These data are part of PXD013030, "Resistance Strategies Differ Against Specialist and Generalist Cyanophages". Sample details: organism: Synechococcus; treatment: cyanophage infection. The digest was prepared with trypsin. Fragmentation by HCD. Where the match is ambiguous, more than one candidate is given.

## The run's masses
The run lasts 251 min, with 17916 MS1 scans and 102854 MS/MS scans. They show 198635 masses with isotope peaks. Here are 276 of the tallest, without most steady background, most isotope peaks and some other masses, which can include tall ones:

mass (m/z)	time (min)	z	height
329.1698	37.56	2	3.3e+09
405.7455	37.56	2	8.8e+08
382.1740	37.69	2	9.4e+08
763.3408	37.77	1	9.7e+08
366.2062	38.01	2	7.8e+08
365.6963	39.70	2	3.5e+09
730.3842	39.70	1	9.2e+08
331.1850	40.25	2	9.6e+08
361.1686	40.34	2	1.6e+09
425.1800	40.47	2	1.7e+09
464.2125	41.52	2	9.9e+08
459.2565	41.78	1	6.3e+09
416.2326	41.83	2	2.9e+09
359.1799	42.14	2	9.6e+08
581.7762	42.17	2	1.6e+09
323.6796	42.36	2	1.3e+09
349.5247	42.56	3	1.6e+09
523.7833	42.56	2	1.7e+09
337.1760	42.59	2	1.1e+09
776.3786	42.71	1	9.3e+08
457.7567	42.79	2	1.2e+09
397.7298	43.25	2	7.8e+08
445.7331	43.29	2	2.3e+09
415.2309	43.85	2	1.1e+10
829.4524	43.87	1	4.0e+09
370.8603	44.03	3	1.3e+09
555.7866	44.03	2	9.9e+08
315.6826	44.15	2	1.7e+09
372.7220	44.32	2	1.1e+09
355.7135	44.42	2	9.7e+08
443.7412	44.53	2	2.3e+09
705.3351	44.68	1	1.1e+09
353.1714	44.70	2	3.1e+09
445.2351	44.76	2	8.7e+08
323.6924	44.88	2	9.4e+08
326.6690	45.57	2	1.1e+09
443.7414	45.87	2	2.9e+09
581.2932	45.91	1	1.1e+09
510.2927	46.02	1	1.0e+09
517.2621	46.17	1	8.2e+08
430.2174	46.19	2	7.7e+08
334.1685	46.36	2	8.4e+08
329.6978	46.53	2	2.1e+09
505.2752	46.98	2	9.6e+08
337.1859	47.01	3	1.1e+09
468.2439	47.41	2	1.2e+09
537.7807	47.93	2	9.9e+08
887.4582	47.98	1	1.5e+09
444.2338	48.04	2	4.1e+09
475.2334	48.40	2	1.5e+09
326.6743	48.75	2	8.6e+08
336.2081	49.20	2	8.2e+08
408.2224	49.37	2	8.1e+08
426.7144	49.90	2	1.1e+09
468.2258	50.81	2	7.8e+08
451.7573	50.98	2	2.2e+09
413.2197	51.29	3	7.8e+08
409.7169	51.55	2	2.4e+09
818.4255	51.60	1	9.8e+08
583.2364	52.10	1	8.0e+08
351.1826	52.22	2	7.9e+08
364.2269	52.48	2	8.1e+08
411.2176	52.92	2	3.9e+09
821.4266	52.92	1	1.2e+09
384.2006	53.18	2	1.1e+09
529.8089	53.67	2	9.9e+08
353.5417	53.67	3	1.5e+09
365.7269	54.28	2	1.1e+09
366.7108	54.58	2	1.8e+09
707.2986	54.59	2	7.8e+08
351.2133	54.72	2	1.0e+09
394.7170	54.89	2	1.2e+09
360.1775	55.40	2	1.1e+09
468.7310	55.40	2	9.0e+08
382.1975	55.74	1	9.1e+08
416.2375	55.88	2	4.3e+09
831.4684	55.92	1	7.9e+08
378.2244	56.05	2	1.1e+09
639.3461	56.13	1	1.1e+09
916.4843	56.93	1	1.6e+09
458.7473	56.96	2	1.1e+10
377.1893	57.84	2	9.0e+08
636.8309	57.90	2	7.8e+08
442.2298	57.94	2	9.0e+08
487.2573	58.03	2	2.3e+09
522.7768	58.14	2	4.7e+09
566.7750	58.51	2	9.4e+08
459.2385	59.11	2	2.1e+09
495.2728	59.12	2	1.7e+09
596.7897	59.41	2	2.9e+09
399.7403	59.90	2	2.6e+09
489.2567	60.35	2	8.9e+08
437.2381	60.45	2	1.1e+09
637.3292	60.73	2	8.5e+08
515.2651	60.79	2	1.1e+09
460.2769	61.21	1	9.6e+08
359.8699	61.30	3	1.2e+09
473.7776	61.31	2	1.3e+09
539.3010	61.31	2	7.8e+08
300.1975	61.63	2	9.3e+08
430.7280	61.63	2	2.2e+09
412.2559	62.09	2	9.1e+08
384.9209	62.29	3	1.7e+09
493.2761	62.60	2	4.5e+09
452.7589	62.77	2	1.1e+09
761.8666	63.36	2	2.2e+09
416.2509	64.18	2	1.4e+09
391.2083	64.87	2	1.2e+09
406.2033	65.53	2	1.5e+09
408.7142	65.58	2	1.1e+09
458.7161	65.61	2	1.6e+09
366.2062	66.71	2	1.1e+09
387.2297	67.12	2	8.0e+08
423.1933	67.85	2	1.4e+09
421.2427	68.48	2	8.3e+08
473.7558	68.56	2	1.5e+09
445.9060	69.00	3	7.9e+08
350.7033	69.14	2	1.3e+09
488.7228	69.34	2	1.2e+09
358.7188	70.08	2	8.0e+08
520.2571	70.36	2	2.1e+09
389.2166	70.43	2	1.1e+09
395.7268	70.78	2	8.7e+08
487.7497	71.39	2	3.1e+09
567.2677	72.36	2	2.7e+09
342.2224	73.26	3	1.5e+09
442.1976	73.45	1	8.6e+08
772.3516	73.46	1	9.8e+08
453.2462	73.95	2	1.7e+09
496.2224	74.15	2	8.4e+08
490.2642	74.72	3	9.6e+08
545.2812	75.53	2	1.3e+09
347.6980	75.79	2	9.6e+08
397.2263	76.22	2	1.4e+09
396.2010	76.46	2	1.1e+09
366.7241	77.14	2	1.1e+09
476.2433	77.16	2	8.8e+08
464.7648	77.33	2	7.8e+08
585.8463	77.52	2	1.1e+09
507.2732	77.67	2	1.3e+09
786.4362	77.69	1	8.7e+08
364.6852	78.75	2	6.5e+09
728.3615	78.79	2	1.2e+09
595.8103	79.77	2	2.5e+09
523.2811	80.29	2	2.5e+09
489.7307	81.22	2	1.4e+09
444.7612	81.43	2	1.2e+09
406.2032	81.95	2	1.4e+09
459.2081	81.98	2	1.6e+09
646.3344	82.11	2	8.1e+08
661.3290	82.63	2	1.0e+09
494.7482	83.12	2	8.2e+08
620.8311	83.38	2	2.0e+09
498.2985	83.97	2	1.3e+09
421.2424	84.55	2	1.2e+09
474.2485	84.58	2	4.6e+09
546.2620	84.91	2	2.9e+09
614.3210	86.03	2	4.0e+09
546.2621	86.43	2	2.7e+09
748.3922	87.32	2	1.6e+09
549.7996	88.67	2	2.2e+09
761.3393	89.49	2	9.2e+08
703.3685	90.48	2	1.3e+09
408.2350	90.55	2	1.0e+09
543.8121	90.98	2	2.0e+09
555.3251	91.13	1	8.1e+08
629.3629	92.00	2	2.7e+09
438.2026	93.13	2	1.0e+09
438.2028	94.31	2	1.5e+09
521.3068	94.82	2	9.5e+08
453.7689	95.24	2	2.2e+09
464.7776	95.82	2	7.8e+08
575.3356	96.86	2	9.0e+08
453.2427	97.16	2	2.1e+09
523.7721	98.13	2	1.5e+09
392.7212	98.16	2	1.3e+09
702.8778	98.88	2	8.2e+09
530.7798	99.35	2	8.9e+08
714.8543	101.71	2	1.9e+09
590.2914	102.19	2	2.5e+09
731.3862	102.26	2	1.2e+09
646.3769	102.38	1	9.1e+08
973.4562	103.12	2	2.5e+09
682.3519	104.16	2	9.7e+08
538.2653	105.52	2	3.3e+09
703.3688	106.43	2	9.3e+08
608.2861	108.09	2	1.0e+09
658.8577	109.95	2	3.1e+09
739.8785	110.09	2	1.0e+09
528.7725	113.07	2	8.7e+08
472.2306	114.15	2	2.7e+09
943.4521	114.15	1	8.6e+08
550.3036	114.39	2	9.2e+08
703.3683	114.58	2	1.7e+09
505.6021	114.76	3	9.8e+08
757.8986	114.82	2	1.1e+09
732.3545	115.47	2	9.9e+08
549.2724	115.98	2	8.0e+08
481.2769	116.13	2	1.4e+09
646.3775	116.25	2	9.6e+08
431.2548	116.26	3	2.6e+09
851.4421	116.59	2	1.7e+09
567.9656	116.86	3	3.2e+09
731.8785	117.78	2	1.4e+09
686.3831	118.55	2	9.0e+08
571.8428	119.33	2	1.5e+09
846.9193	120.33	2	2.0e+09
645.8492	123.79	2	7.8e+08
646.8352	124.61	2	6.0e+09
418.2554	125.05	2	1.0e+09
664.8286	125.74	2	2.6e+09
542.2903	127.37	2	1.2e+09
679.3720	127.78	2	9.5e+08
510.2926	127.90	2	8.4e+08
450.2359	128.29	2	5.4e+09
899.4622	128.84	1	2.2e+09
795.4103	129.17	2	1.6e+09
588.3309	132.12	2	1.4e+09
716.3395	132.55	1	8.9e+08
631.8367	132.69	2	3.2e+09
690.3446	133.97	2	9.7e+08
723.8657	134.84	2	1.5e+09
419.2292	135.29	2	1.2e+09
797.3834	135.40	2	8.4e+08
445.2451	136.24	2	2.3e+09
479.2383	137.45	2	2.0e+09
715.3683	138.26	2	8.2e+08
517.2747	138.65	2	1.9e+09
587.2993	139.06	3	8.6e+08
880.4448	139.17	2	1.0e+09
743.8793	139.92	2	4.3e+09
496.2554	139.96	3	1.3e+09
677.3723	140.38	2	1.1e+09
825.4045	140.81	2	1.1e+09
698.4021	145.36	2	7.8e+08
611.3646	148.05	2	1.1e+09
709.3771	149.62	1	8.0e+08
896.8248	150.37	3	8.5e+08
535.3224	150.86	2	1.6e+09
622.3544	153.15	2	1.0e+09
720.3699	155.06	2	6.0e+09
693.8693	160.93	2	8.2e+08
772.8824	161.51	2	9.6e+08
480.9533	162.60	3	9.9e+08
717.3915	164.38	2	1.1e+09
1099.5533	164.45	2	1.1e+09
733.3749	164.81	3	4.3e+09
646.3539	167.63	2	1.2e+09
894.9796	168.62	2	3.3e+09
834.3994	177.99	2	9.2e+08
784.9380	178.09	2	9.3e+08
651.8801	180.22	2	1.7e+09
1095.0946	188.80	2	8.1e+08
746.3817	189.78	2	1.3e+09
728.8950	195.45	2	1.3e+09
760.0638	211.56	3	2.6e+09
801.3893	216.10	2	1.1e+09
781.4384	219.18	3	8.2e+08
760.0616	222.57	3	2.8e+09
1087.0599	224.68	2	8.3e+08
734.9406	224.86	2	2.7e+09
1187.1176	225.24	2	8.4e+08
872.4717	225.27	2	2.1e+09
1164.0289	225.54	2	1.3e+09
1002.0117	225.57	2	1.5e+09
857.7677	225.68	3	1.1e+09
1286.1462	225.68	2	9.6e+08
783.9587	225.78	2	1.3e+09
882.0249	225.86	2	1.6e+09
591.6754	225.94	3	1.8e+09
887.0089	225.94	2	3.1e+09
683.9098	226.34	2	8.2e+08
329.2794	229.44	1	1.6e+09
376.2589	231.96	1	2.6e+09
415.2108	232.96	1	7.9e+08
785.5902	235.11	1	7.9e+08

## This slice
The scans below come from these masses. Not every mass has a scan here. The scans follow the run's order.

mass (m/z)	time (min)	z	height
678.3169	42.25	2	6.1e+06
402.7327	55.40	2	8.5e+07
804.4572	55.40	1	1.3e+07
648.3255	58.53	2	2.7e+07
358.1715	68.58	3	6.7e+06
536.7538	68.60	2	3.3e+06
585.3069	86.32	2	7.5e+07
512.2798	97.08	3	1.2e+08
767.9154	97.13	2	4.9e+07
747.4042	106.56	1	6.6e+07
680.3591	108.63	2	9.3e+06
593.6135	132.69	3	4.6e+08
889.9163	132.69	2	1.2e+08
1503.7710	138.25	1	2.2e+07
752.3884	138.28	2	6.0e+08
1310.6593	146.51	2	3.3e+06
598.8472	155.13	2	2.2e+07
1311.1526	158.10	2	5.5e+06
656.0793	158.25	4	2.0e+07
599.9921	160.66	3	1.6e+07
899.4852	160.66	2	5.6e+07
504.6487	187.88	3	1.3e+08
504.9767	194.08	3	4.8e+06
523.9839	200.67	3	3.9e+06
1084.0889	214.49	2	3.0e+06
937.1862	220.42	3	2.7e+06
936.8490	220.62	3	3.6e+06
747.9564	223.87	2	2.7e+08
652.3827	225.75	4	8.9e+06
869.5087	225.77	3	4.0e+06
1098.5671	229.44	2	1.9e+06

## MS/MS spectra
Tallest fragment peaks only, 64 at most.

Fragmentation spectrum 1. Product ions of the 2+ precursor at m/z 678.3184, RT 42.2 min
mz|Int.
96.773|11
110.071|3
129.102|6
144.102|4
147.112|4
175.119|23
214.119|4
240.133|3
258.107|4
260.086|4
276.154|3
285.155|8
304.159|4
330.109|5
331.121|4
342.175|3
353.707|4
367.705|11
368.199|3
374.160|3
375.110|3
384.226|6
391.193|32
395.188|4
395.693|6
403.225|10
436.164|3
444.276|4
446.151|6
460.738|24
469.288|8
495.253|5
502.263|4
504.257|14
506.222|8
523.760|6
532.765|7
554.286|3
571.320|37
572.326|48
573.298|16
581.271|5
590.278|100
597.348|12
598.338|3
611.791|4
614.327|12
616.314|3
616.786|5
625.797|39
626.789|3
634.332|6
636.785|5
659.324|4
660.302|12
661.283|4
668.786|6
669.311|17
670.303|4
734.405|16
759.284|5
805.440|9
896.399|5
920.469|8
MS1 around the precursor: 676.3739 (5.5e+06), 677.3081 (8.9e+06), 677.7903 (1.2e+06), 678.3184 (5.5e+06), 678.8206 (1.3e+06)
Candidate peptides:
1) RALQQHADSENS (confidence 99%)
Annotated peaks: 436.164 is y4, 759.284 is y7 +HAD, 469.288 is b4, 597.348 is b5 +Q, 734.405 is b6 +H, 367.705 is b6(2+), 805.440 is b7 +A, 403.225 is b7(2+), 920.469 is b8 +D, 460.738 is b8(2+), 504.257 is b9(2+) +S, 625.797 is b11(2+) +EN, 331.121 is y3-18, 495.253 is b9-18(2+), 616.786 is b11-18(2+), 669.311 is precursor-18(2+), 446.151 is internal DSEN, 110.071 is imm(H)

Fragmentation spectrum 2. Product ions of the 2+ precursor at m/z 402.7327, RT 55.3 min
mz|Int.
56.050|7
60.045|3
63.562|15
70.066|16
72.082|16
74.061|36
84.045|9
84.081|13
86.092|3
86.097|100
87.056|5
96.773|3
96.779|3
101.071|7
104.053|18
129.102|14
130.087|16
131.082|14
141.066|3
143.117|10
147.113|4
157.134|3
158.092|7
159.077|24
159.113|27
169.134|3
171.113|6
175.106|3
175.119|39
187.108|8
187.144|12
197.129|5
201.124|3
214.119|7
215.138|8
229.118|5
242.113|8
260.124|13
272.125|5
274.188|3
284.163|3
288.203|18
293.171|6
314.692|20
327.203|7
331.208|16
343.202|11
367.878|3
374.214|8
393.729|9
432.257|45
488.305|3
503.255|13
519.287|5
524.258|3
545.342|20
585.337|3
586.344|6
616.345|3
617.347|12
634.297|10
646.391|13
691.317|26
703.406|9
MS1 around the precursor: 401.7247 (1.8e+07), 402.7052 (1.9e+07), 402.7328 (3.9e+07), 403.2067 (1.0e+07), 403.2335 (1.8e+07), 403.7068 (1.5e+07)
Candidate peptides:
1) TGTLTGVR (confidence 98%)
Annotated peaks: 175.119 is y1 +R, 274.188 is y2 +V, 331.208 is y3 +G, 432.257 is y4 +T, 545.342 is y5 +L, 646.391 is y6 +T, 703.406 is y7 +G, 159.077 is b2 +TG, 260.124 is b3 +T, 158.092 is y1-17, 314.692 is y6-18(2+), 343.202 is y7-18(2+), 141.066 is b2-18, 242.113 is b3-18, 74.061 is a1, 131.082 is a2, 393.729 is precursor-18(2+), 187.144 is internal TL-28, 197.129 is internal TL-18, 215.138 is internal TL, 72.082 is imm(V), 86.097 is imm(L/I)

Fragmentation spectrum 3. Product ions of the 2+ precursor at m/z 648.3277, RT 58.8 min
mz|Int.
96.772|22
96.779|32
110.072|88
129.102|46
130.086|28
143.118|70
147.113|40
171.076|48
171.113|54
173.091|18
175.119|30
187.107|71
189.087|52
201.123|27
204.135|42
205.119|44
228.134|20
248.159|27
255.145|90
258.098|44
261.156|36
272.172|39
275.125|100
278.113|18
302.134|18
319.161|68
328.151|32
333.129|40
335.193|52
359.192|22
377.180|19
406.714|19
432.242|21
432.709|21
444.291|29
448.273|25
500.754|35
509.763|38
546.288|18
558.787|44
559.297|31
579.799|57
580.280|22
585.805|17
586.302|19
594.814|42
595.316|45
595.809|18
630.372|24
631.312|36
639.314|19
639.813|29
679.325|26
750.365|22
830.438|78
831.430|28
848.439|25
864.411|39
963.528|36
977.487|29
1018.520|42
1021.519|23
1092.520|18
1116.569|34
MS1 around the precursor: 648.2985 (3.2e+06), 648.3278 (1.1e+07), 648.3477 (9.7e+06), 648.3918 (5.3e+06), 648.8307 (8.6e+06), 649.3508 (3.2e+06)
Candidate peptides:
1) HHAAYVT(+27.99)NLNK (confidence 85%)
2) another sequence or form (confidence 15%)
Annotated peaks: 147.113 is y1 +K, 261.156 is y2 +N, 579.799 is y10(2+), 275.125 is b2 +HH, 679.325 is b6, 129.102 is y1-18, 130.086 is y1-17, 328.151 is b3-18, 639.813 is precursor-17(2+), 110.072 is imm(H)

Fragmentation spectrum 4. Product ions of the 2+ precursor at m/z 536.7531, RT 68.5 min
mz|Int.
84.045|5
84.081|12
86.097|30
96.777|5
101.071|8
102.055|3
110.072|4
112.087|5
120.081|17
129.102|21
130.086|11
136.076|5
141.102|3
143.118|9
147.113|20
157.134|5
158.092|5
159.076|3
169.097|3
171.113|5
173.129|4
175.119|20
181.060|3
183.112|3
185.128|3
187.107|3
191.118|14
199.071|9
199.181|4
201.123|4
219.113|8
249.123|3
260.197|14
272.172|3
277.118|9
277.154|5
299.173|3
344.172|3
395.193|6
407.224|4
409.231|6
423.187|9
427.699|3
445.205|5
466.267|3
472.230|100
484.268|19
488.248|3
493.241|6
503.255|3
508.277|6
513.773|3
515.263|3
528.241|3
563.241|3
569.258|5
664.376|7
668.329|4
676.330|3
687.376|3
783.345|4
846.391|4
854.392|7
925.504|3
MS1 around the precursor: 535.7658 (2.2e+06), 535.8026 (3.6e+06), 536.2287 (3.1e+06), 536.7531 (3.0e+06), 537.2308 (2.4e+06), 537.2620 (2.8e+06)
Candidate peptides:
1) AFADVC(+57.02)PHR (confidence 99%)
Annotated peaks: 175.119 is y1 +R, 409.231 is y3 +PH, 569.258 is y4 +C(+57.02), 668.329 is y5 +V, 854.392 is y7 +AD, 427.699 is y7(2+), 219.113 is b2 +AF, 158.092 is y1-17, 191.118 is a2, 528.241 is precursor-17(2+), 110.072 is imm(H), 112.087 is imm(R-17), 120.081 is imm(F)

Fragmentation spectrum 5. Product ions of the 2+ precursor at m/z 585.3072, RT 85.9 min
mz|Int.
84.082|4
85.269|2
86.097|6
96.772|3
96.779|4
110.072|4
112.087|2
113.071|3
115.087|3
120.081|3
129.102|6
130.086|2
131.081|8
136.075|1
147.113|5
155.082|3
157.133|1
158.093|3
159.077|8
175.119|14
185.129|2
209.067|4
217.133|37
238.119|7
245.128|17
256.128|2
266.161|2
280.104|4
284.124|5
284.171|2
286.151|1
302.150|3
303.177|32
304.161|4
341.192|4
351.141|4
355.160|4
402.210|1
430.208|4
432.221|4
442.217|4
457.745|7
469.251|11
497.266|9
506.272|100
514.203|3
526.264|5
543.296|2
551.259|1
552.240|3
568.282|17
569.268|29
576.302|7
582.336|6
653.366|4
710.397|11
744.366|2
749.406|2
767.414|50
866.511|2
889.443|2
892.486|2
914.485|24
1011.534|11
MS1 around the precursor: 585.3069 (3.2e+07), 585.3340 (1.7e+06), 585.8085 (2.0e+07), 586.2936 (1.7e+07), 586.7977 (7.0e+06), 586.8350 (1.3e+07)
Candidate peptides:
1) GTPFGGALGAGHK (confidence 99%)
Annotated peaks: 147.113 is y1 +K, 284.171 is y2 +H, 341.192 is y3 +G, 469.251 is y5 +GA, 582.336 is y6 +L, 653.366 is y7 +A, 710.397 is y8 +G, 767.414 is y9 +G, 914.485 is y10 +F, 457.745 is y10(2+), 1011.534 is y11 +P, 506.272 is y11(2+), 159.077 is b2 +GT, 256.128 is b3 +P, 129.102 is y1-18, 130.086 is y1-17, 266.161 is y2-18, 238.119 is b3-18, 131.081 is a2, 576.302 is precursor-18(2+), 157.133 is internal AL-28, 185.129 is internal AL, 217.133 is internal PF-28, 245.128 is internal PF, 302.150 is internal PFG, 430.208 is internal PFGGA, 543.296 is internal PFGGAL, 84.082 is imm(K-17), 86.097 is imm(L/I), 110.072 is imm(H), 120.081 is imm(F)

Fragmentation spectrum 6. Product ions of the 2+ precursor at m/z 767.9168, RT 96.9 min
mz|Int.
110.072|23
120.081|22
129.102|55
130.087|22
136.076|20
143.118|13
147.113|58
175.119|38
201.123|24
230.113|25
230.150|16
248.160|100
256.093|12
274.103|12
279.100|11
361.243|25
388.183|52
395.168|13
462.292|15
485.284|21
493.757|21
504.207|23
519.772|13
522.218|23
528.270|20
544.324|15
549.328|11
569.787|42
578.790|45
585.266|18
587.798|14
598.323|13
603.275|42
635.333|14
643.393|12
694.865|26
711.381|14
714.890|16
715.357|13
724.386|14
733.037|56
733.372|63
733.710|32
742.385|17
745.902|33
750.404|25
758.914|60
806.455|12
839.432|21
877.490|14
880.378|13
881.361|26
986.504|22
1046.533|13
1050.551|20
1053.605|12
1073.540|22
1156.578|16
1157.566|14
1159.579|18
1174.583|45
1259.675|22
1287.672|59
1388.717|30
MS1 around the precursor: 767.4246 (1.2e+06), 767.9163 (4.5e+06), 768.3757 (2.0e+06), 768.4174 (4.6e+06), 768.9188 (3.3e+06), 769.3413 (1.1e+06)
Candidate peptides:
1) TQVRPEQFSTLTK (confidence 99%)
Annotated peaks: 147.113 is y1 +K, 248.160 is y2 +T, 361.243 is y3 +L, 462.292 is y4 +T, 549.328 is y5 +S, 1050.551 is y9, 230.113 is b2 +TQ, 485.284 is b4 +VR, 711.381 is b6 +PE, 839.432 is b7 +Q, 986.504 is b8 +F, 493.757 is b8(2+), 1073.540 is b9 +S, 1174.583 is b10 +T, 587.798 is b10(2+), 1287.672 is b11 +L, 1388.717 is b12 +T, 694.865 is b12(2+), 129.102 is y1-18, 130.087 is y1-17, 230.150 is y2-18, 528.270 is b9-18(2+), 1156.578 is b10-18, 1157.566 is b10-17, 578.790 is b10-18(2+), 635.333 is b11-18(2+), 1259.675 is a11, 758.914 is precursor-18(2+), 120.081 is imm(F)

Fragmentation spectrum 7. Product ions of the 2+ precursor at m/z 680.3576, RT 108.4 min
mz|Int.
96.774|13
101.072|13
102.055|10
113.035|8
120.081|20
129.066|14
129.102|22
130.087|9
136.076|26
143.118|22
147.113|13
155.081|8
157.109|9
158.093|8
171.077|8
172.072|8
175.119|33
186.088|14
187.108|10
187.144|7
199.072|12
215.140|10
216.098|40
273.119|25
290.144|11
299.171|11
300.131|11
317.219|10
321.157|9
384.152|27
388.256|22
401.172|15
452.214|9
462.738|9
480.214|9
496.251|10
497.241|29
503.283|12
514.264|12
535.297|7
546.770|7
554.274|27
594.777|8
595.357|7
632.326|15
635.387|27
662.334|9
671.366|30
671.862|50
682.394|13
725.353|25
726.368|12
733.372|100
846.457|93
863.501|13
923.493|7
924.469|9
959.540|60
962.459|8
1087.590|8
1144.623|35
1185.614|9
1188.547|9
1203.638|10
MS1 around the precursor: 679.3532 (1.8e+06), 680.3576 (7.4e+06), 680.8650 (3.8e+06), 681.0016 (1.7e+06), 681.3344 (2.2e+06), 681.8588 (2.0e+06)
Candidate peptides:
1) TNGQLITEDAGLK (confidence 99%)
Annotated peaks: 147.113 is y1 +K, 317.219 is y3 +GL, 388.256 is y4 +A, 503.283 is y5 +D, 632.326 is y6 +E, 733.372 is y7 +T, 846.457 is y8 +I, 959.540 is y9 +L, 1087.590 is y10 +Q, 1144.623 is y11 +G, 216.098 is b2 +TN, 273.119 is b3 +G, 514.264 is b5 +QL, 129.102 is y1-18, 130.087 is y1-17, 535.297 is y10-18(2+), 199.072 is b2-17, 384.152 is b4-17, 496.251 is b5-18, 497.241 is b5-17, 129.066 is internal AG, 158.093 is internal GQ-28, 172.072 is internal NG, 186.088 is internal GQ, 187.144 is internal IT-28, 215.140 is internal IT, 299.171 is internal GQL, 300.131 is internal NGQ, 101.072 is imm(Q), 102.055 is imm(E)

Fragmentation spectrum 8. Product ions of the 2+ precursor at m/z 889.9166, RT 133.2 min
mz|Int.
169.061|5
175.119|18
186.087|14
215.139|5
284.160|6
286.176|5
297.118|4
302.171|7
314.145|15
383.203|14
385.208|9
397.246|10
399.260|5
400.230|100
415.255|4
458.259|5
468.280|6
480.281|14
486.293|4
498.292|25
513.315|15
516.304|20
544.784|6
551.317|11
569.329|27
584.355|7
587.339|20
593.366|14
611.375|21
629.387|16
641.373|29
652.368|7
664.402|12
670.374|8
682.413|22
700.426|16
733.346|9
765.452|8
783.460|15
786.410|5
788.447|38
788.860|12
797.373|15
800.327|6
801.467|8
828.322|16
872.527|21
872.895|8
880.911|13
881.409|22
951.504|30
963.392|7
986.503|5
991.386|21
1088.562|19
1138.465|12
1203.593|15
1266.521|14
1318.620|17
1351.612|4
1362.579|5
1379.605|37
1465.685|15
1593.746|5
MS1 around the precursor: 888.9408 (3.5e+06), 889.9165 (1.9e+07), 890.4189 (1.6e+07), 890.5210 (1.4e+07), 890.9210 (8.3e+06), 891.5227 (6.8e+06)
Candidate peptides:
1) GQQFDDHYFGAIPQR (confidence 99%)
Annotated peaks: 175.119 is y1 +R, 400.230 is y3 +PQ, 513.315 is y4 +I, 584.355 is y5 +A, 641.373 is y6 +G, 788.447 is y7 +F, 951.504 is y8 +Y, 1088.562 is y9 +H, 544.784 is y9(2+), 1203.593 is y10 +D, 1318.620 is y11 +D, 1465.685 is y12 +F, 733.346 is y12(2+), 1593.746 is y13 +Q, 797.373 is y13(2+), 186.087 is b2 +GQ, 314.145 is b3 +Q, 828.322 is b7, 991.386 is b8 +Y, 1138.465 is b9 +F, 1266.521 is b11 +GA, 1379.605 is b12 +I, 383.203 is y3-17, 788.860 is y13-17(2+), 169.061 is b2-17, 297.118 is b3-17, 1362.579 is b12-17, 800.327 is a7, 963.392 is a8, 1351.612 is a12, 880.911 is precursor-18(2+), 881.409 is precursor-17(2+)

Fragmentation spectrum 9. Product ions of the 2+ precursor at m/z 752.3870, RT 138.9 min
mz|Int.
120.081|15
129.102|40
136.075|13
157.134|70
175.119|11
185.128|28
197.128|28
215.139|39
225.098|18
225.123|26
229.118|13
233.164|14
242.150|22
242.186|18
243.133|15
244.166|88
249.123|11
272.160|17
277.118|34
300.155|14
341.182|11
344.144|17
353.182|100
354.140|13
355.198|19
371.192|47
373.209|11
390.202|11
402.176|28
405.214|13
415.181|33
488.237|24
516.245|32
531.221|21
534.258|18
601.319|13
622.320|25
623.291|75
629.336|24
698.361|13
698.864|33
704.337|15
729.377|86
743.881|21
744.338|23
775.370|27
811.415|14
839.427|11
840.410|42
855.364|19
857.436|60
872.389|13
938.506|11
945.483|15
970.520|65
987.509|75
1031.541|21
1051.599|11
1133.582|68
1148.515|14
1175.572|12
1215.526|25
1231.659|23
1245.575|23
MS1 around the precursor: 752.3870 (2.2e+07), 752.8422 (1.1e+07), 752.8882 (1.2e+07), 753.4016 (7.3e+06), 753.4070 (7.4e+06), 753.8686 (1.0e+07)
Candidate peptides:
1) ELQYLQGAIDEPK (confidence 99%)
Annotated peaks: 244.166 is y2 +PK, 373.209 is y3 +E, 488.237 is y4 +D, 601.319 is y5 +I, 729.377 is y7 +GA, 857.436 is y8 +Q, 970.520 is y9 +L, 1133.582 is y10 +Y, 243.133 is b2 +EL, 371.192 is b3 +Q, 534.258 is b4 +Y, 129.102 is y1-18, 355.198 is y3-18, 839.427 is y8-18, 840.410 is y8-17, 622.320 is y11-18(2+), 225.123 is b2-18, 353.182 is b3-18, 516.245 is b4-18, 215.139 is a2, 743.881 is precursor-17(2+), 157.134 is internal AI-28, 185.128 is internal AI, 229.118 is internal ID, 242.150 is internal LQ, 300.155 is internal AID, 405.214 is internal LQY, 136.075 is imm(Y)

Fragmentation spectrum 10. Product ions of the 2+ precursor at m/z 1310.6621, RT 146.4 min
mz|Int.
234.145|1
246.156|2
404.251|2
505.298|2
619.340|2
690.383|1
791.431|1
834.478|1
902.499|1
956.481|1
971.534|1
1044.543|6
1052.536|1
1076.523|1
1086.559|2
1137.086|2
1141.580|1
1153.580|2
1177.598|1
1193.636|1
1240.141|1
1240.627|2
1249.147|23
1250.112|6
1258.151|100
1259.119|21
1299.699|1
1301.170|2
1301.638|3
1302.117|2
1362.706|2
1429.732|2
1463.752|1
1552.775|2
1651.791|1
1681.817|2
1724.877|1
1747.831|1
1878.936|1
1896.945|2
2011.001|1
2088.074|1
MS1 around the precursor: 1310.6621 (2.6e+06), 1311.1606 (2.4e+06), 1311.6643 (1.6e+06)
Candidate peptides:
1) ELNQPIIM(+15.99)HDFITGGFTANTGLSK (confidence 85%)
2) ELNQPIIMH(+15.99)DFITGGFTANTGLSK (confidence 5%)
Localization is not certain.
Annotated peaks (top candidate): 234.145 is y2 +SK, 404.251 is y4 +GL, 505.298 is y5 +T, 619.340 is y6 +N, 690.383 is y7 +A, 791.431 is y8 +T, 1052.536 is y11 +GGF, 1153.580 is y12 +T

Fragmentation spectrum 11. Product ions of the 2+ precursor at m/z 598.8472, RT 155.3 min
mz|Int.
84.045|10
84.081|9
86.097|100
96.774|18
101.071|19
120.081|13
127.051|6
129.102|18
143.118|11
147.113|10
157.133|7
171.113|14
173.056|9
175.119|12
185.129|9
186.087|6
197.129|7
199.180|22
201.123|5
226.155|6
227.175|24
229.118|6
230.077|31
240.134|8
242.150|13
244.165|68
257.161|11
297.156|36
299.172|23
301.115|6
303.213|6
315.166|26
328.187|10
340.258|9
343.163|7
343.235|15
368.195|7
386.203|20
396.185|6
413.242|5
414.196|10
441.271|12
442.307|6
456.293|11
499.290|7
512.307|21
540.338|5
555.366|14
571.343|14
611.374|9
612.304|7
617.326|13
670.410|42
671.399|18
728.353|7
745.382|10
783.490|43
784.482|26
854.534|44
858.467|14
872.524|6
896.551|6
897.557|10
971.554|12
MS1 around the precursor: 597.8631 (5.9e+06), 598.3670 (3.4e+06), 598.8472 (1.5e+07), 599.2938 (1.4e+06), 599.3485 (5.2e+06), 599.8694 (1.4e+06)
Candidate peptides:
1) GDGLALVEVVPK (confidence 60%)
2) GDGLAIVEVVPK (confidence 40%)
I/L variants: identical fragment masses.
Annotated peaks (top candidate): 147.113 is y1 +K, 244.165 is y2 +P, 343.235 is y3 +V, 442.307 is y4 +V, 571.343 is y5 +E, 670.410 is y6 +V, 783.490 is y7 +L, 854.534 is y8 +A, 173.056 is b2 +GD, 230.077 is b3 +G, 343.163 is b4 +L, 414.196 is b5 +A, 129.102 is y1-18, 226.155 is y2-18, 396.185 is b5-18, 315.166 is a4, 386.203 is a5, 242.150 is internal GLA, 328.187 is internal VEV, 413.242 is internal ALVE, 441.271 is internal LVEV, 84.045 is imm(E-18), 84.081 is imm(K-17), 86.097 is imm(L/I)

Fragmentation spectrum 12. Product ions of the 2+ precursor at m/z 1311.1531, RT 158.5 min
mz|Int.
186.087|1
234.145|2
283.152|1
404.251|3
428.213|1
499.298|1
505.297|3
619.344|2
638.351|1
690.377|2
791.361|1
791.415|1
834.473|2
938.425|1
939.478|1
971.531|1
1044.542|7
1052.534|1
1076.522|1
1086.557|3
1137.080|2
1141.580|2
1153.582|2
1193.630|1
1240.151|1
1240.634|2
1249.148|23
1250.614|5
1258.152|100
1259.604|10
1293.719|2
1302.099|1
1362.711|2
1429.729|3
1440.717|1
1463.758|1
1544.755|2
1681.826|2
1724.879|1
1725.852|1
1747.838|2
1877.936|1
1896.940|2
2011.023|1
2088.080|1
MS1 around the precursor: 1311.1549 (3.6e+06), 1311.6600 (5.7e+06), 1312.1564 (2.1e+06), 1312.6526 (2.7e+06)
Against scan 10, the neutral mass is about 0.98 Da heavier. Recurring here: that scan's y2, y4, y5, y6, y7, y11 and y12.
Candidate peptides:
1) ELN(+0.98)QPIIM(+15.99)HDFITGGFTANTGLSK (confidence 55%)
2) ELNQ(+0.98)PIIM(+15.99)HDFITGGFTANTGLSK (confidence 15%)
3) ELNQPIIM(+15.99)HDFITGGFTANTGLSK at M+1 (confidence 10%)
4) ELNQPIIMH(+15.99)DFITGGFTANTGLSK at M+1 (confidence 10%)
Annotated peaks (top candidate): 234.145 is y2 +SK, 404.251 is y4 +GL, 505.297 is y5 +T, 619.344 is y6 +N, 690.377 is y7 +A, 1052.534 is y11, 1153.582 is y12 +T

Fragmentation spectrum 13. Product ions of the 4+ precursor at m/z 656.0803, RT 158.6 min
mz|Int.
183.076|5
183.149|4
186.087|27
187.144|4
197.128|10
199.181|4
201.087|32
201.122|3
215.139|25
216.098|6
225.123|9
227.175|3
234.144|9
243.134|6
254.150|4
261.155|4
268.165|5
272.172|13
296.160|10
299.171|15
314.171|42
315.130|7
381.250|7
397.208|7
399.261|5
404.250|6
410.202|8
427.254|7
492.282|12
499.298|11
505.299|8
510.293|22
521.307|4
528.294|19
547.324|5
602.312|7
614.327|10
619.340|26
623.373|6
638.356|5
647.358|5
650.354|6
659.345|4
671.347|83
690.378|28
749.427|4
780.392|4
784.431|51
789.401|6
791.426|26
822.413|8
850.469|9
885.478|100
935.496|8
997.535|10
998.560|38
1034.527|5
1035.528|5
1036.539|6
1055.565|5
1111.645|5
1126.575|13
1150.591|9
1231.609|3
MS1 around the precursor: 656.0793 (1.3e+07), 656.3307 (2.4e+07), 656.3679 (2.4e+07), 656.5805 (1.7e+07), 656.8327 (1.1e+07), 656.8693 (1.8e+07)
Relative to scan 10, the neutral mass is about 0.98 Da heavier. Shared peaks include scan 10's y2, y4, y5, y6, y7 and y8.
Candidate peptides:
1) ELN(+0.98)QPIIM(+15.99)HDFITGGFTANTGLSK (confidence 65%)
2) ELNQ(+0.98)PIIM(+15.99)HDFITGGFTANTGLSK (confidence 15%)
3) ELNQPIIM(+15.99)HDFITGGFTANTGLSK at M+1 (confidence 10%)
Either deamidation, or the instrument picked a heavier isotope.
Annotated peaks (top candidate): 234.144 is y2 +SK, 404.250 is y4 +GL, 505.299 is y5 +T, 619.340 is y6 +N, 690.378 is y7 +A, 791.426 is y8 +T, 243.134 is b2 +EL, 602.312 is y6-17, 1034.527 is y11-18, 225.123 is b2-18, 215.139 is a2, 1035.528 is y11-18 iso1, 1036.539 is y11-18 iso2

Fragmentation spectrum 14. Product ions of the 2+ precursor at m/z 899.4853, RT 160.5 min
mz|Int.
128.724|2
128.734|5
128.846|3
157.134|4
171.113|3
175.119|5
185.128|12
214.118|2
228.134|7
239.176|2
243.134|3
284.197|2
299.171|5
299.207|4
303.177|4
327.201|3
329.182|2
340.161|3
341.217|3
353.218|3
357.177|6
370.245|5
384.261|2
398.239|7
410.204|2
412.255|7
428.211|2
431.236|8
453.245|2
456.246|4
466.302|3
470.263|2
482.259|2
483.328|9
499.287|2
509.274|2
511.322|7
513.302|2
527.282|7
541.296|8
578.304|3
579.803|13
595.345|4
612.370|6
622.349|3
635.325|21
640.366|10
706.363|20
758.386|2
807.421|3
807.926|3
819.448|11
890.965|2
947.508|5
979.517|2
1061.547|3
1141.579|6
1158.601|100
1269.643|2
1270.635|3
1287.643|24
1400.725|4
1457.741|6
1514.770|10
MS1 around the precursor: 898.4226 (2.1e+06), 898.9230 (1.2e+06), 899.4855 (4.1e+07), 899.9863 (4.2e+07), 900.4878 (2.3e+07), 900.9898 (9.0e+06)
Candidate peptides:
1) LAVGGLEPNQLAGFQQR (confidence 99%)
Annotated peaks: 175.119 is y1 +R, 303.177 is y2 +Q, 431.236 is y3 +Q, 578.304 is y4 +F, 635.325 is y5 +G, 706.363 is y6 +A, 819.448 is y7 +L, 947.508 is y8 +Q, 1061.547 is y9 +N, 1158.601 is y10 +P, 579.803 is y10(2+), 1287.643 is y11 +E, 1400.725 is y12 +L, 1457.741 is y13 +G, 1514.770 is y14 +G, 807.421 is y15(2+) +V, 185.128 is b2 +LA, 284.197 is b3 +V, 341.217 is b4 +G, 398.239 is b5 +G, 511.322 is b6 +L, 640.366 is b7 +E, 979.517 is b10 +PNQ, 1141.579 is y10-17, 1269.643 is y11-18, 622.349 is b7-18, 157.134 is a2, 370.245 is a5, 483.328 is a6, 612.370 is a7, 890.965 is precursor-17(2+), 171.113 is internal AV, 214.118 is internal VGG, 228.134 is internal AVG, 243.134 is internal LE, 327.201 is internal VGGL, 340.161 is internal PNQ, 357.177 is internal GGLE, 453.245 is internal PNQL, 807.926 is y15(2+) iso1

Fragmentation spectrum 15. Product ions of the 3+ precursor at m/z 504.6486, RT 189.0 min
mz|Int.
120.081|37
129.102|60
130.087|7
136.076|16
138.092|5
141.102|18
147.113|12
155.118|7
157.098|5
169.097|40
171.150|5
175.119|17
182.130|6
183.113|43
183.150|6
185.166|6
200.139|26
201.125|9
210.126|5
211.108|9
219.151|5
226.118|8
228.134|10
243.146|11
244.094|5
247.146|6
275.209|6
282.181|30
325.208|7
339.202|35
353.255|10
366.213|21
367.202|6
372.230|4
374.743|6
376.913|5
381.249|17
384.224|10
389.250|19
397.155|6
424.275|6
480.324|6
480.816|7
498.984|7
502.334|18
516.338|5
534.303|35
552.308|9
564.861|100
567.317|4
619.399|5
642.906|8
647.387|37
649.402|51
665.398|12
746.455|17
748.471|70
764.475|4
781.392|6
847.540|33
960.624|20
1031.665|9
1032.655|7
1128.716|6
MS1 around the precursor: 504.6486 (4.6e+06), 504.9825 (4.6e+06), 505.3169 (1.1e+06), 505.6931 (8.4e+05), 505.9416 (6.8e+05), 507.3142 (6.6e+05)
Candidate peptides:
1) QVGVPALVVFLNKK (confidence 99%)
Annotated peaks: 147.113 is y1 +K, 275.209 is y2 +K, 389.250 is y3 +N, 502.334 is y4 +L, 649.402 is y5 +F, 325.208 is y5(2+), 748.471 is y6 +V, 374.743 is y6(2+), 847.540 is y7 +V, 424.275 is y7(2+), 960.624 is y8 +L, 480.816 is y8(2+), 1031.665 is y9 +A, 516.338 is y9(2+), 1128.716 is y10 +P, 564.861 is y10(2+), 642.906 is y12(2+) +GV, 228.134 is b2 +QV, 384.224 is b4 +GV, 552.308 is b6 +PA, 665.398 is b7 +L, 764.475 is b8 +V, 129.102 is y1-18, 130.087 is y1-17, 372.230 is y3-17, 210.126 is b2-18, 211.108 is b2-17, 366.213 is b4-18, 367.202 is b4-17, 534.303 is b6-18, 647.387 is b7-18, 746.455 is b8-18, 200.139 is a2, 141.102 is internal PA-28, 157.098 is internal VG, 169.097 is internal PA, 219.151 is internal VF-28, 243.146 is internal NK, 247.146 is internal VF, 282.181 is internal PAL, 381.249 is internal VPAL, 120.081 is imm(F)

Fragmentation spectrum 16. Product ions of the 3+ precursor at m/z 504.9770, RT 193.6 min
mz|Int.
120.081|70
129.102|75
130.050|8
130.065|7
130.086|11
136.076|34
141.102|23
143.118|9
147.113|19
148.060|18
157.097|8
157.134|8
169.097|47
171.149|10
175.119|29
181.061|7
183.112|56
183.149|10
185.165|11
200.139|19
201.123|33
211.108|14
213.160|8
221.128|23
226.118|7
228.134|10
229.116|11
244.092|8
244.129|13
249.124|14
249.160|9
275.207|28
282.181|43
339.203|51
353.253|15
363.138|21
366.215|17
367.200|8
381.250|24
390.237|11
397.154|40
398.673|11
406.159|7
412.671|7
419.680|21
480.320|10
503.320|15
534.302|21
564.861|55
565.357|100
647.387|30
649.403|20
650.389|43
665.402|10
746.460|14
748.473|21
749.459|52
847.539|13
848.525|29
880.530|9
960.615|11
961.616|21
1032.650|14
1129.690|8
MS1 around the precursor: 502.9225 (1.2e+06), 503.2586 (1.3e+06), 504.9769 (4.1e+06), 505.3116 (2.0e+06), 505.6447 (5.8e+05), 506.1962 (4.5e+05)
Against scan 15, this peptide measures about 0.99 Da heavier. Shared peaks include scan 15's b2, b7, y1 and y2. Moved by the same mass: that scan's y3 to 390.237, y4 to 503.320, y5 to 650.389, y6 to 749.459, y7 to 848.525.
Candidate peptides:
1) QVGVPALVVFLN(+0.98)KK (confidence 99%)
Annotated peaks: 147.113 is y1 +K, 275.207 is y2 +K, 390.237 is y3 +N(+0.98), 503.320 is y4 +L, 650.389 is y5 +F, 749.459 is y6 +V, 848.525 is y7 +V, 961.616 is y8 +L, 1032.650 is y9 +A, 1129.690 is y10 +P, 565.357 is y10(2+), 228.134 is b2 +QV, 665.402 is b7, 129.102 is y1-18, 130.086 is y1-17, 211.108 is b2-17, 366.215 is b4-18, 367.200 is b4-17, 534.302 is b6-18, 647.387 is b7-18, 746.460 is b8-18, 200.139 is a2, 282.181 is internal PAL, 381.250 is internal VPAL, 480.320 is internal PALVV, 120.081 is imm(F)

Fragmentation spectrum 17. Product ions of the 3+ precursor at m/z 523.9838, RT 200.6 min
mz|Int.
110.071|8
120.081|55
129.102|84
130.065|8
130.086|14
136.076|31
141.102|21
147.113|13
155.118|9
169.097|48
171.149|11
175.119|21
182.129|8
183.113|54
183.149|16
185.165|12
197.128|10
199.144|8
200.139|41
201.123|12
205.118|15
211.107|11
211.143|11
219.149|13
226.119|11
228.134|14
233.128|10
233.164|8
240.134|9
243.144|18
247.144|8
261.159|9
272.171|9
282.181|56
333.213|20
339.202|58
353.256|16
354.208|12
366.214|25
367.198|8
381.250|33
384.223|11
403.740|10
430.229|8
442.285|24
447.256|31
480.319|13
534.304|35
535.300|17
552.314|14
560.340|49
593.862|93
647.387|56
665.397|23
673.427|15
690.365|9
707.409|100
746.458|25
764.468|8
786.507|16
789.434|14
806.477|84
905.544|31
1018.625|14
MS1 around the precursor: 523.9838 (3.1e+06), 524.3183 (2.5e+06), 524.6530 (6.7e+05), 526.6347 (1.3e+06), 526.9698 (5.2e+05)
Against scan 15, the neutral mass is about 58.01 Da heavier. The peaks in common include scan 15's b2, b4, b6, b7, b8 and y1. Moved by the same mass, divided by the ion's charge: scan 15's y2 to 333.213, y3 to 447.256, y4 to 560.340, y5 to 707.409, y5(2+) to 354.208.
Candidate peptides:
1) QVGVPALVVFLNK(+58.01)K (confidence 75%)
2) another sequence or form (confidence 25%)
Annotated peaks: 147.113 is y1 +K, 333.213 is y2 +K(+58.01), 447.256 is y3 +N, 560.340 is y4 +L, 707.409 is y5 +F, 354.208 is y5(2+), 806.477 is y6 +V, 403.740 is y6(2+), 905.544 is y7 +V, 1018.625 is y8 +L, 593.862 is y10(2+) +PA, 228.134 is b2 +QV, 384.223 is b4 +GV, 552.314 is b6 +PA, 665.397 is b7 +L, 764.468 is b8 +V, 129.102 is y1-18, 130.086 is y1-17, 430.229 is y3-17, 211.107 is b2-17, 366.214 is b4-18, 367.198 is b4-17, 534.304 is b6-18, 647.387 is b7-18, 746.458 is b8-18, 200.139 is a2, 141.102 is internal PA-28, 169.097 is internal PA, 171.149 is internal VV-28, 197.128 is internal VP, 199.144 is internal VV, 219.149 is internal VF-28, 233.164 is internal FL-28, 247.144 is internal VF, 261.159 is internal FL, 282.181 is internal PAL, 381.250 is internal VPAL, 480.319 is internal PALVV, 120.081 is imm(F)

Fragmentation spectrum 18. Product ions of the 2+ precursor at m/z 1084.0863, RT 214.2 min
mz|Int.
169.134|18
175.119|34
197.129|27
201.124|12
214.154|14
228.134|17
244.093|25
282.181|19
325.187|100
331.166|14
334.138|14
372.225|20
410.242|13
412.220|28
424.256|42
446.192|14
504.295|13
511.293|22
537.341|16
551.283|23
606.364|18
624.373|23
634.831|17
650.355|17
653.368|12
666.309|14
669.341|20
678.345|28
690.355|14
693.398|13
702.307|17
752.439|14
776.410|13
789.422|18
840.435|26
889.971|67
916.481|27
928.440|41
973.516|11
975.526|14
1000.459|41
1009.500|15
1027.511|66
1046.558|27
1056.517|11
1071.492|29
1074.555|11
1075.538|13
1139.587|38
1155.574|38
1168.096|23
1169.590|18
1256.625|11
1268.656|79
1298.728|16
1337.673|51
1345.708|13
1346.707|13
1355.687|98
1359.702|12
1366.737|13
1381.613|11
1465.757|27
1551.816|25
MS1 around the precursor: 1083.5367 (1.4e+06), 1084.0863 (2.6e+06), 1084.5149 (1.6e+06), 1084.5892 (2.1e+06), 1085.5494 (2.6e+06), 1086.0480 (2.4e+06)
Candidate peptides:
1) VPPEQVDYVQLSPVQVISVA (confidence 85%)
2) PVPEQVDYVQLSPVQVISVA (confidence 5%)
Two adjacent residues could be the other way round.
Annotated peaks (top candidate): 197.129 is b2 +VP, 551.283 is b5 +PEQ, 650.355 is b6 +V, 928.440 is b8 +DY, 1027.511 is b9 +V, 1155.574 is b10 +Q, 1268.656 is b11 +L, 1355.687 is b12 +S, 1551.816 is b14 +PV, 1009.500 is b9-18, 1337.673 is b12-18, 169.134 is a2, 325.187 is internal PVQ, 412.220 is internal SPVQ, 424.256 is internal PVQV, 537.341 is internal PVQVI, 624.373 is internal PVQVIS, 666.309 is internal PPEQVD

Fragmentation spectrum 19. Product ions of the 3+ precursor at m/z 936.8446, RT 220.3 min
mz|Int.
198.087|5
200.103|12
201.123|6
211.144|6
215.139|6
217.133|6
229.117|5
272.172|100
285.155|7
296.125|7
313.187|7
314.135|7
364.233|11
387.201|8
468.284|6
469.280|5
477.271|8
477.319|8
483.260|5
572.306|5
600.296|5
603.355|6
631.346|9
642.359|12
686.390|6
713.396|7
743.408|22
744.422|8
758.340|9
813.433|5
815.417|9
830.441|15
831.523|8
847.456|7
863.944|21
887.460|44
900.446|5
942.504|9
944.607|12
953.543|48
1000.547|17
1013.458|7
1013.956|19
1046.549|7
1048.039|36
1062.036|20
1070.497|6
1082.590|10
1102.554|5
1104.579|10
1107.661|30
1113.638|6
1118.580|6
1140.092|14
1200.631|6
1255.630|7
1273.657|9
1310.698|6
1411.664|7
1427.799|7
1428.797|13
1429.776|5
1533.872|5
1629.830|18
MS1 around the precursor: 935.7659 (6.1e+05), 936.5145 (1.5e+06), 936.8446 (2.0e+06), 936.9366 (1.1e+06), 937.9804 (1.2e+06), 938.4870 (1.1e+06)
Candidate peptides:
1) LHLIPSGILYPDTIC(+57.02)LIGSGTVVDPR at M+2 (confidence 99%)
Annotated peaks: 272.172 is y2 +PR, 387.201 is y3 +D, 686.390 is y6 +TVV, 743.408 is y7 +G, 830.441 is y8 +S, 887.460 is y9 +G, 1000.547 is y10 +I, 1113.638 is y11 +L, 1273.657 is y12 +C(+57.02), 364.233 is b3 +LHL, 477.319 is b4 +I, 831.523 is b8, 944.607 is b9 +L, 1107.661 is b10 +Y, 1533.872 is b14, 847.456 is b15(2+) +C(+57.02), 1255.630 is y12-18, 201.123 is internal TV, 211.144 is internal IP, 215.139 is internal TI, 296.125 is internal PDT-18, 314.135 is internal PDT, 468.284 is internal PSGIL, 631.346 is internal PSGILY

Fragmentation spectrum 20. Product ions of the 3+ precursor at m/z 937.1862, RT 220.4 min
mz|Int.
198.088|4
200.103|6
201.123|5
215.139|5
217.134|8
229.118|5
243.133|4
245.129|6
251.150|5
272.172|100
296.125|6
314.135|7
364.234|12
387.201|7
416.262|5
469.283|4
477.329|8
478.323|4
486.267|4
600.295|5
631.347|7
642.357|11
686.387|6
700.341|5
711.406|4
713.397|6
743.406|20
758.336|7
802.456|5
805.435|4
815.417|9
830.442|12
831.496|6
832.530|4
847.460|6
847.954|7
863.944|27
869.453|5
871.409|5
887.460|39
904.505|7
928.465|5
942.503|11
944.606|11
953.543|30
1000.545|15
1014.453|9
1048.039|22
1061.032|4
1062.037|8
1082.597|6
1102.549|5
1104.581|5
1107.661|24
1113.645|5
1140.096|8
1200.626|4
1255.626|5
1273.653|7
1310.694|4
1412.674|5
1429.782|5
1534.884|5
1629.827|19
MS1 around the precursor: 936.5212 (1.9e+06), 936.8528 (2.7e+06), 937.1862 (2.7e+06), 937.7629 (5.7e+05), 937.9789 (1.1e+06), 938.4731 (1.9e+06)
Candidate peptides:
1) LHLIPSGILYPDTIC(+57.02)LIGSGTVVDPR at M+3 (confidence 90%)
Annotated peaks: 272.172 is y2 +PR, 387.201 is y3 +D, 486.267 is y4 +V, 686.387 is y6 +TV, 743.406 is y7 +G, 830.442 is y8 +S, 887.460 is y9 +G, 1000.545 is y10 +I, 1113.645 is y11 +L, 1273.653 is y12 +C(+57.02), 251.150 is b2 +LH, 364.234 is b3 +L, 831.496 is b8, 416.262 is b8(2+), 944.606 is b9 +L, 1107.661 is b10 +Y, 847.460 is b15(2+), 869.453 is y9-18, 1255.626 is y12-18, 201.123 is internal TV, 215.139 is internal TI, 296.125 is internal PDT-18, 314.135 is internal PDT, 631.347 is internal PSGILY, 847.954 is b15(2+) iso1

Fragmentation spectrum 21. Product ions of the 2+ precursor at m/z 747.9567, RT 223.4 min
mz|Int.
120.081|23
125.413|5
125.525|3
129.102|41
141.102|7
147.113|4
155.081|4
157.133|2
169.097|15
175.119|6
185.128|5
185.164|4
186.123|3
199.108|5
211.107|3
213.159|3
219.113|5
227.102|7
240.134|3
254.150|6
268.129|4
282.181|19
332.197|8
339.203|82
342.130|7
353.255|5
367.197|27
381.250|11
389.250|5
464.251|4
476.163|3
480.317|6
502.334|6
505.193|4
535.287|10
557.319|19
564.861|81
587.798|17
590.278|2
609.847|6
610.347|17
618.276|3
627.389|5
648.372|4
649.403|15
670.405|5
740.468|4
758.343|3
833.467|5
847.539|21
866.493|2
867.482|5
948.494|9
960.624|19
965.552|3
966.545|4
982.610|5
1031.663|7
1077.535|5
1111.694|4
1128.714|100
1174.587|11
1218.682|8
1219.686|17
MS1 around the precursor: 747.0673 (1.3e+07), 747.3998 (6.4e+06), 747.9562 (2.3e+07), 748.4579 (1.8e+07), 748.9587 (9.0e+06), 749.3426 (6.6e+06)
Compared with scan 15, the neutral mass is about 17.03 Da lighter. The peaks in common include that scan's y3, y4, y5, y7, y8, y9, y10 and y10(2+). Moved by the same mass: scan 15's b2 to 211.107, b4 to 367.197, b6 to 535.287, b7 to 648.372.
Candidate peptides:
1) (-17.03)-QVGVPALVVFLNKK (confidence 99%)
Annotated peaks: 147.113 is y1 +K, 389.250 is y3 +NK, 502.334 is y4 +L, 649.403 is y5 +F, 847.539 is y7 +VV, 960.624 is y8 +L, 1031.663 is y9 +A, 1128.714 is y10 +P, 564.861 is y10(2+), 211.107 is b2 +(-17.03)-QV, 268.129 is b3 +G, 367.197 is b4 +V, 464.251 is b5 +P, 535.287 is b6 +A, 648.372 is b7 +L, 129.102 is y1-18, 1111.694 is y10-17, 240.134 is a3, 339.203 is a4, 141.102 is internal PA-28, 157.133 is internal AL-28, 169.097 is internal PA, 185.128 is internal AL, 185.164 is internal LV-28, 213.159 is internal LV, 254.150 is internal GVP, 282.181 is internal PAL, 381.250 is internal VPAL, 480.317 is internal PALVV, 627.389 is internal PALVVF, 120.081 is imm(F)

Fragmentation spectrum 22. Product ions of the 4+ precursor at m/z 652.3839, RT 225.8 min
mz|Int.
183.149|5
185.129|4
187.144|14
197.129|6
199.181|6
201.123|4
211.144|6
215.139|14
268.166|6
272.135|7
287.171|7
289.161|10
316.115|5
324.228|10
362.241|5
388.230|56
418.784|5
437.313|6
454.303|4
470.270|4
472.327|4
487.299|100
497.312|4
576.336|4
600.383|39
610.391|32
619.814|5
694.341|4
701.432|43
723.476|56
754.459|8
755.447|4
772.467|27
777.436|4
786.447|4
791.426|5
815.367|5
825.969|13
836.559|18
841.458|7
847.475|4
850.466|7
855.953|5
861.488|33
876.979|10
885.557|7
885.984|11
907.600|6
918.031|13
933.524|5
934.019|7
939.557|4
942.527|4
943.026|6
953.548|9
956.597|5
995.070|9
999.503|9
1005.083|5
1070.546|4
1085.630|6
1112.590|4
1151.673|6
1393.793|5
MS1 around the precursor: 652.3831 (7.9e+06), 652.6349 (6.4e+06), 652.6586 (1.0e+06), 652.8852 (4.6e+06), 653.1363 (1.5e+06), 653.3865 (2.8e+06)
Candidate peptides:
1) TGKPLLIIAEDIEKEALATLVVNR (confidence 99%)
Annotated peaks: 289.161 is y2 +NR, 388.230 is y3 +V, 487.299 is y4 +V, 600.383 is y5 +L, 701.432 is y6 +T, 772.467 is y7 +A, 885.557 is y8 +L, 956.597 is y9 +A, 1085.630 is y10 +E, 850.466 is y15(2+), 885.984 is y16(2+) +A, 942.527 is y17(2+) +I, 287.171 is b3 +TGK, 497.312 is b5 +PL, 610.391 is b6 +L, 723.476 is b7 +I, 362.241 is b7(2+), 836.559 is b8 +I, 418.784 is b8(2+), 907.600 is b9 +A, 454.303 is b9(2+), 1151.673 is b11 +ED, 576.336 is b11(2+), 1393.793 is b13 +IE, 825.969 is b15(2+) +KE, 861.488 is b16(2+) +A, 918.031 is b17(2+) +L, 953.548 is b18(2+) +A, 272.135 is y2-17, 470.270 is y4-17, 754.459 is y7-18, 755.447 is y7-17, 939.557 is y9-17, 777.436 is y14-17(2+), 841.458 is y15-18(2+), 876.979 is y16-18(2+), 933.524 is y17-18(2+), 934.019 is y17-17(2+), 995.070 is b19-18(2+), 183.149 is internal PL-28, 185.129 is internal IA, 187.144 is internal TL-28, 197.129 is internal TL-18, 211.144 is internal PL, 215.139 is internal TL, 316.115 is internal AED, 324.228 is internal PLL, 437.313 is internal PLLI, 943.026 is y17(2+) iso1

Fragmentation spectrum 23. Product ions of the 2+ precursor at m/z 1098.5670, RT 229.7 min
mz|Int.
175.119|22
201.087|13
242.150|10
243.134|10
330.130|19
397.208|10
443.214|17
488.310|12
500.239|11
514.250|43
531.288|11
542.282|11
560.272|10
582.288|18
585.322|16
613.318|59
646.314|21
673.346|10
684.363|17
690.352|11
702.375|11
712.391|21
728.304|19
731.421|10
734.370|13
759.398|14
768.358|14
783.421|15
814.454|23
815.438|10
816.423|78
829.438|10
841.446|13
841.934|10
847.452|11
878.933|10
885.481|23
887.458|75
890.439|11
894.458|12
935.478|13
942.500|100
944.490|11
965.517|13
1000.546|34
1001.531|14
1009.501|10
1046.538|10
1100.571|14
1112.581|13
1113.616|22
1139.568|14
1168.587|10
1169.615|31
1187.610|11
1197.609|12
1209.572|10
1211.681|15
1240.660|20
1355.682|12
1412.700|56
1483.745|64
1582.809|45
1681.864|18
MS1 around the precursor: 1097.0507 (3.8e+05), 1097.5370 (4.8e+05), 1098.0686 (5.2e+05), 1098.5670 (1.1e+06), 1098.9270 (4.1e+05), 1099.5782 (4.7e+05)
Candidate peptides: unknown

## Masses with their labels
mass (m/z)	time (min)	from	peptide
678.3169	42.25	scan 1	RALQQHADSENS
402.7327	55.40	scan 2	TGTLTGVR
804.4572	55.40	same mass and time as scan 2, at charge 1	TGTLTGVR
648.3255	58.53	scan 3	HHAAYVT(+27.99)NLNK
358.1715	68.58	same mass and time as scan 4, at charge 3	AFADVC(+57.02)PHR
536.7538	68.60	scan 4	AFADVC(+57.02)PHR
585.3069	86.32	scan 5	GTPFGGALGAGHK
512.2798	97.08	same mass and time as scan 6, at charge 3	TQVRPEQFSTLTK
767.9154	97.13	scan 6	TQVRPEQFSTLTK
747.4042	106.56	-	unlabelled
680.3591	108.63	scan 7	TNGQLITEDAGLK
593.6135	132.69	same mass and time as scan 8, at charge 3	GQQFDDHYFGAIPQR
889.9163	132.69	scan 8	GQQFDDHYFGAIPQR
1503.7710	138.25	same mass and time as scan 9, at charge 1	ELQYLQGAIDEPK
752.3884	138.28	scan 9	ELQYLQGAIDEPK
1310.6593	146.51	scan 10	ELNQPIIM(+15.99)HDFITGGFTANTGLSK (site uncertain)
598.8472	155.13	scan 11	GDGLALVEVVPK (I or L uncertain)
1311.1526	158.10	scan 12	ELN(+0.98)QPIIM(+15.99)HDFITGGFTANTGLSK (modification uncertain)
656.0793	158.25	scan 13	ELN(+0.98)QPIIM(+15.99)HDFITGGFTANTGLSK (uncertain)
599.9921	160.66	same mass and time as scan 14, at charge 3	LAVGGLEPNQLAGFQQR
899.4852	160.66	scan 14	LAVGGLEPNQLAGFQQR
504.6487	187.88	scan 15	QVGVPALVVFLNKK
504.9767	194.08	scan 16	QVGVPALVVFLN(+0.98)KK
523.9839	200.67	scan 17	QVGVPALVVFLNK(+58.01)K (uncertain)
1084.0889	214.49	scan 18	VPPEQVDYVQLSPVQVISVA
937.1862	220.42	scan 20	LHLIPSGILYPDTIC(+57.02)LIGSGTVVDPR at M+3
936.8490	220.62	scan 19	LHLIPSGILYPDTIC(+57.02)LIGSGTVVDPR at M+2
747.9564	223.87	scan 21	(-17.03)-QVGVPALVVFLNKK
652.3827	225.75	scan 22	TGKPLLIIAEDIEKEALATLVVNR
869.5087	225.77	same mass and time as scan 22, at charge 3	TGKPLLIIAEDIEKEALATLVVNR
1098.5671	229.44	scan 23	unlabelled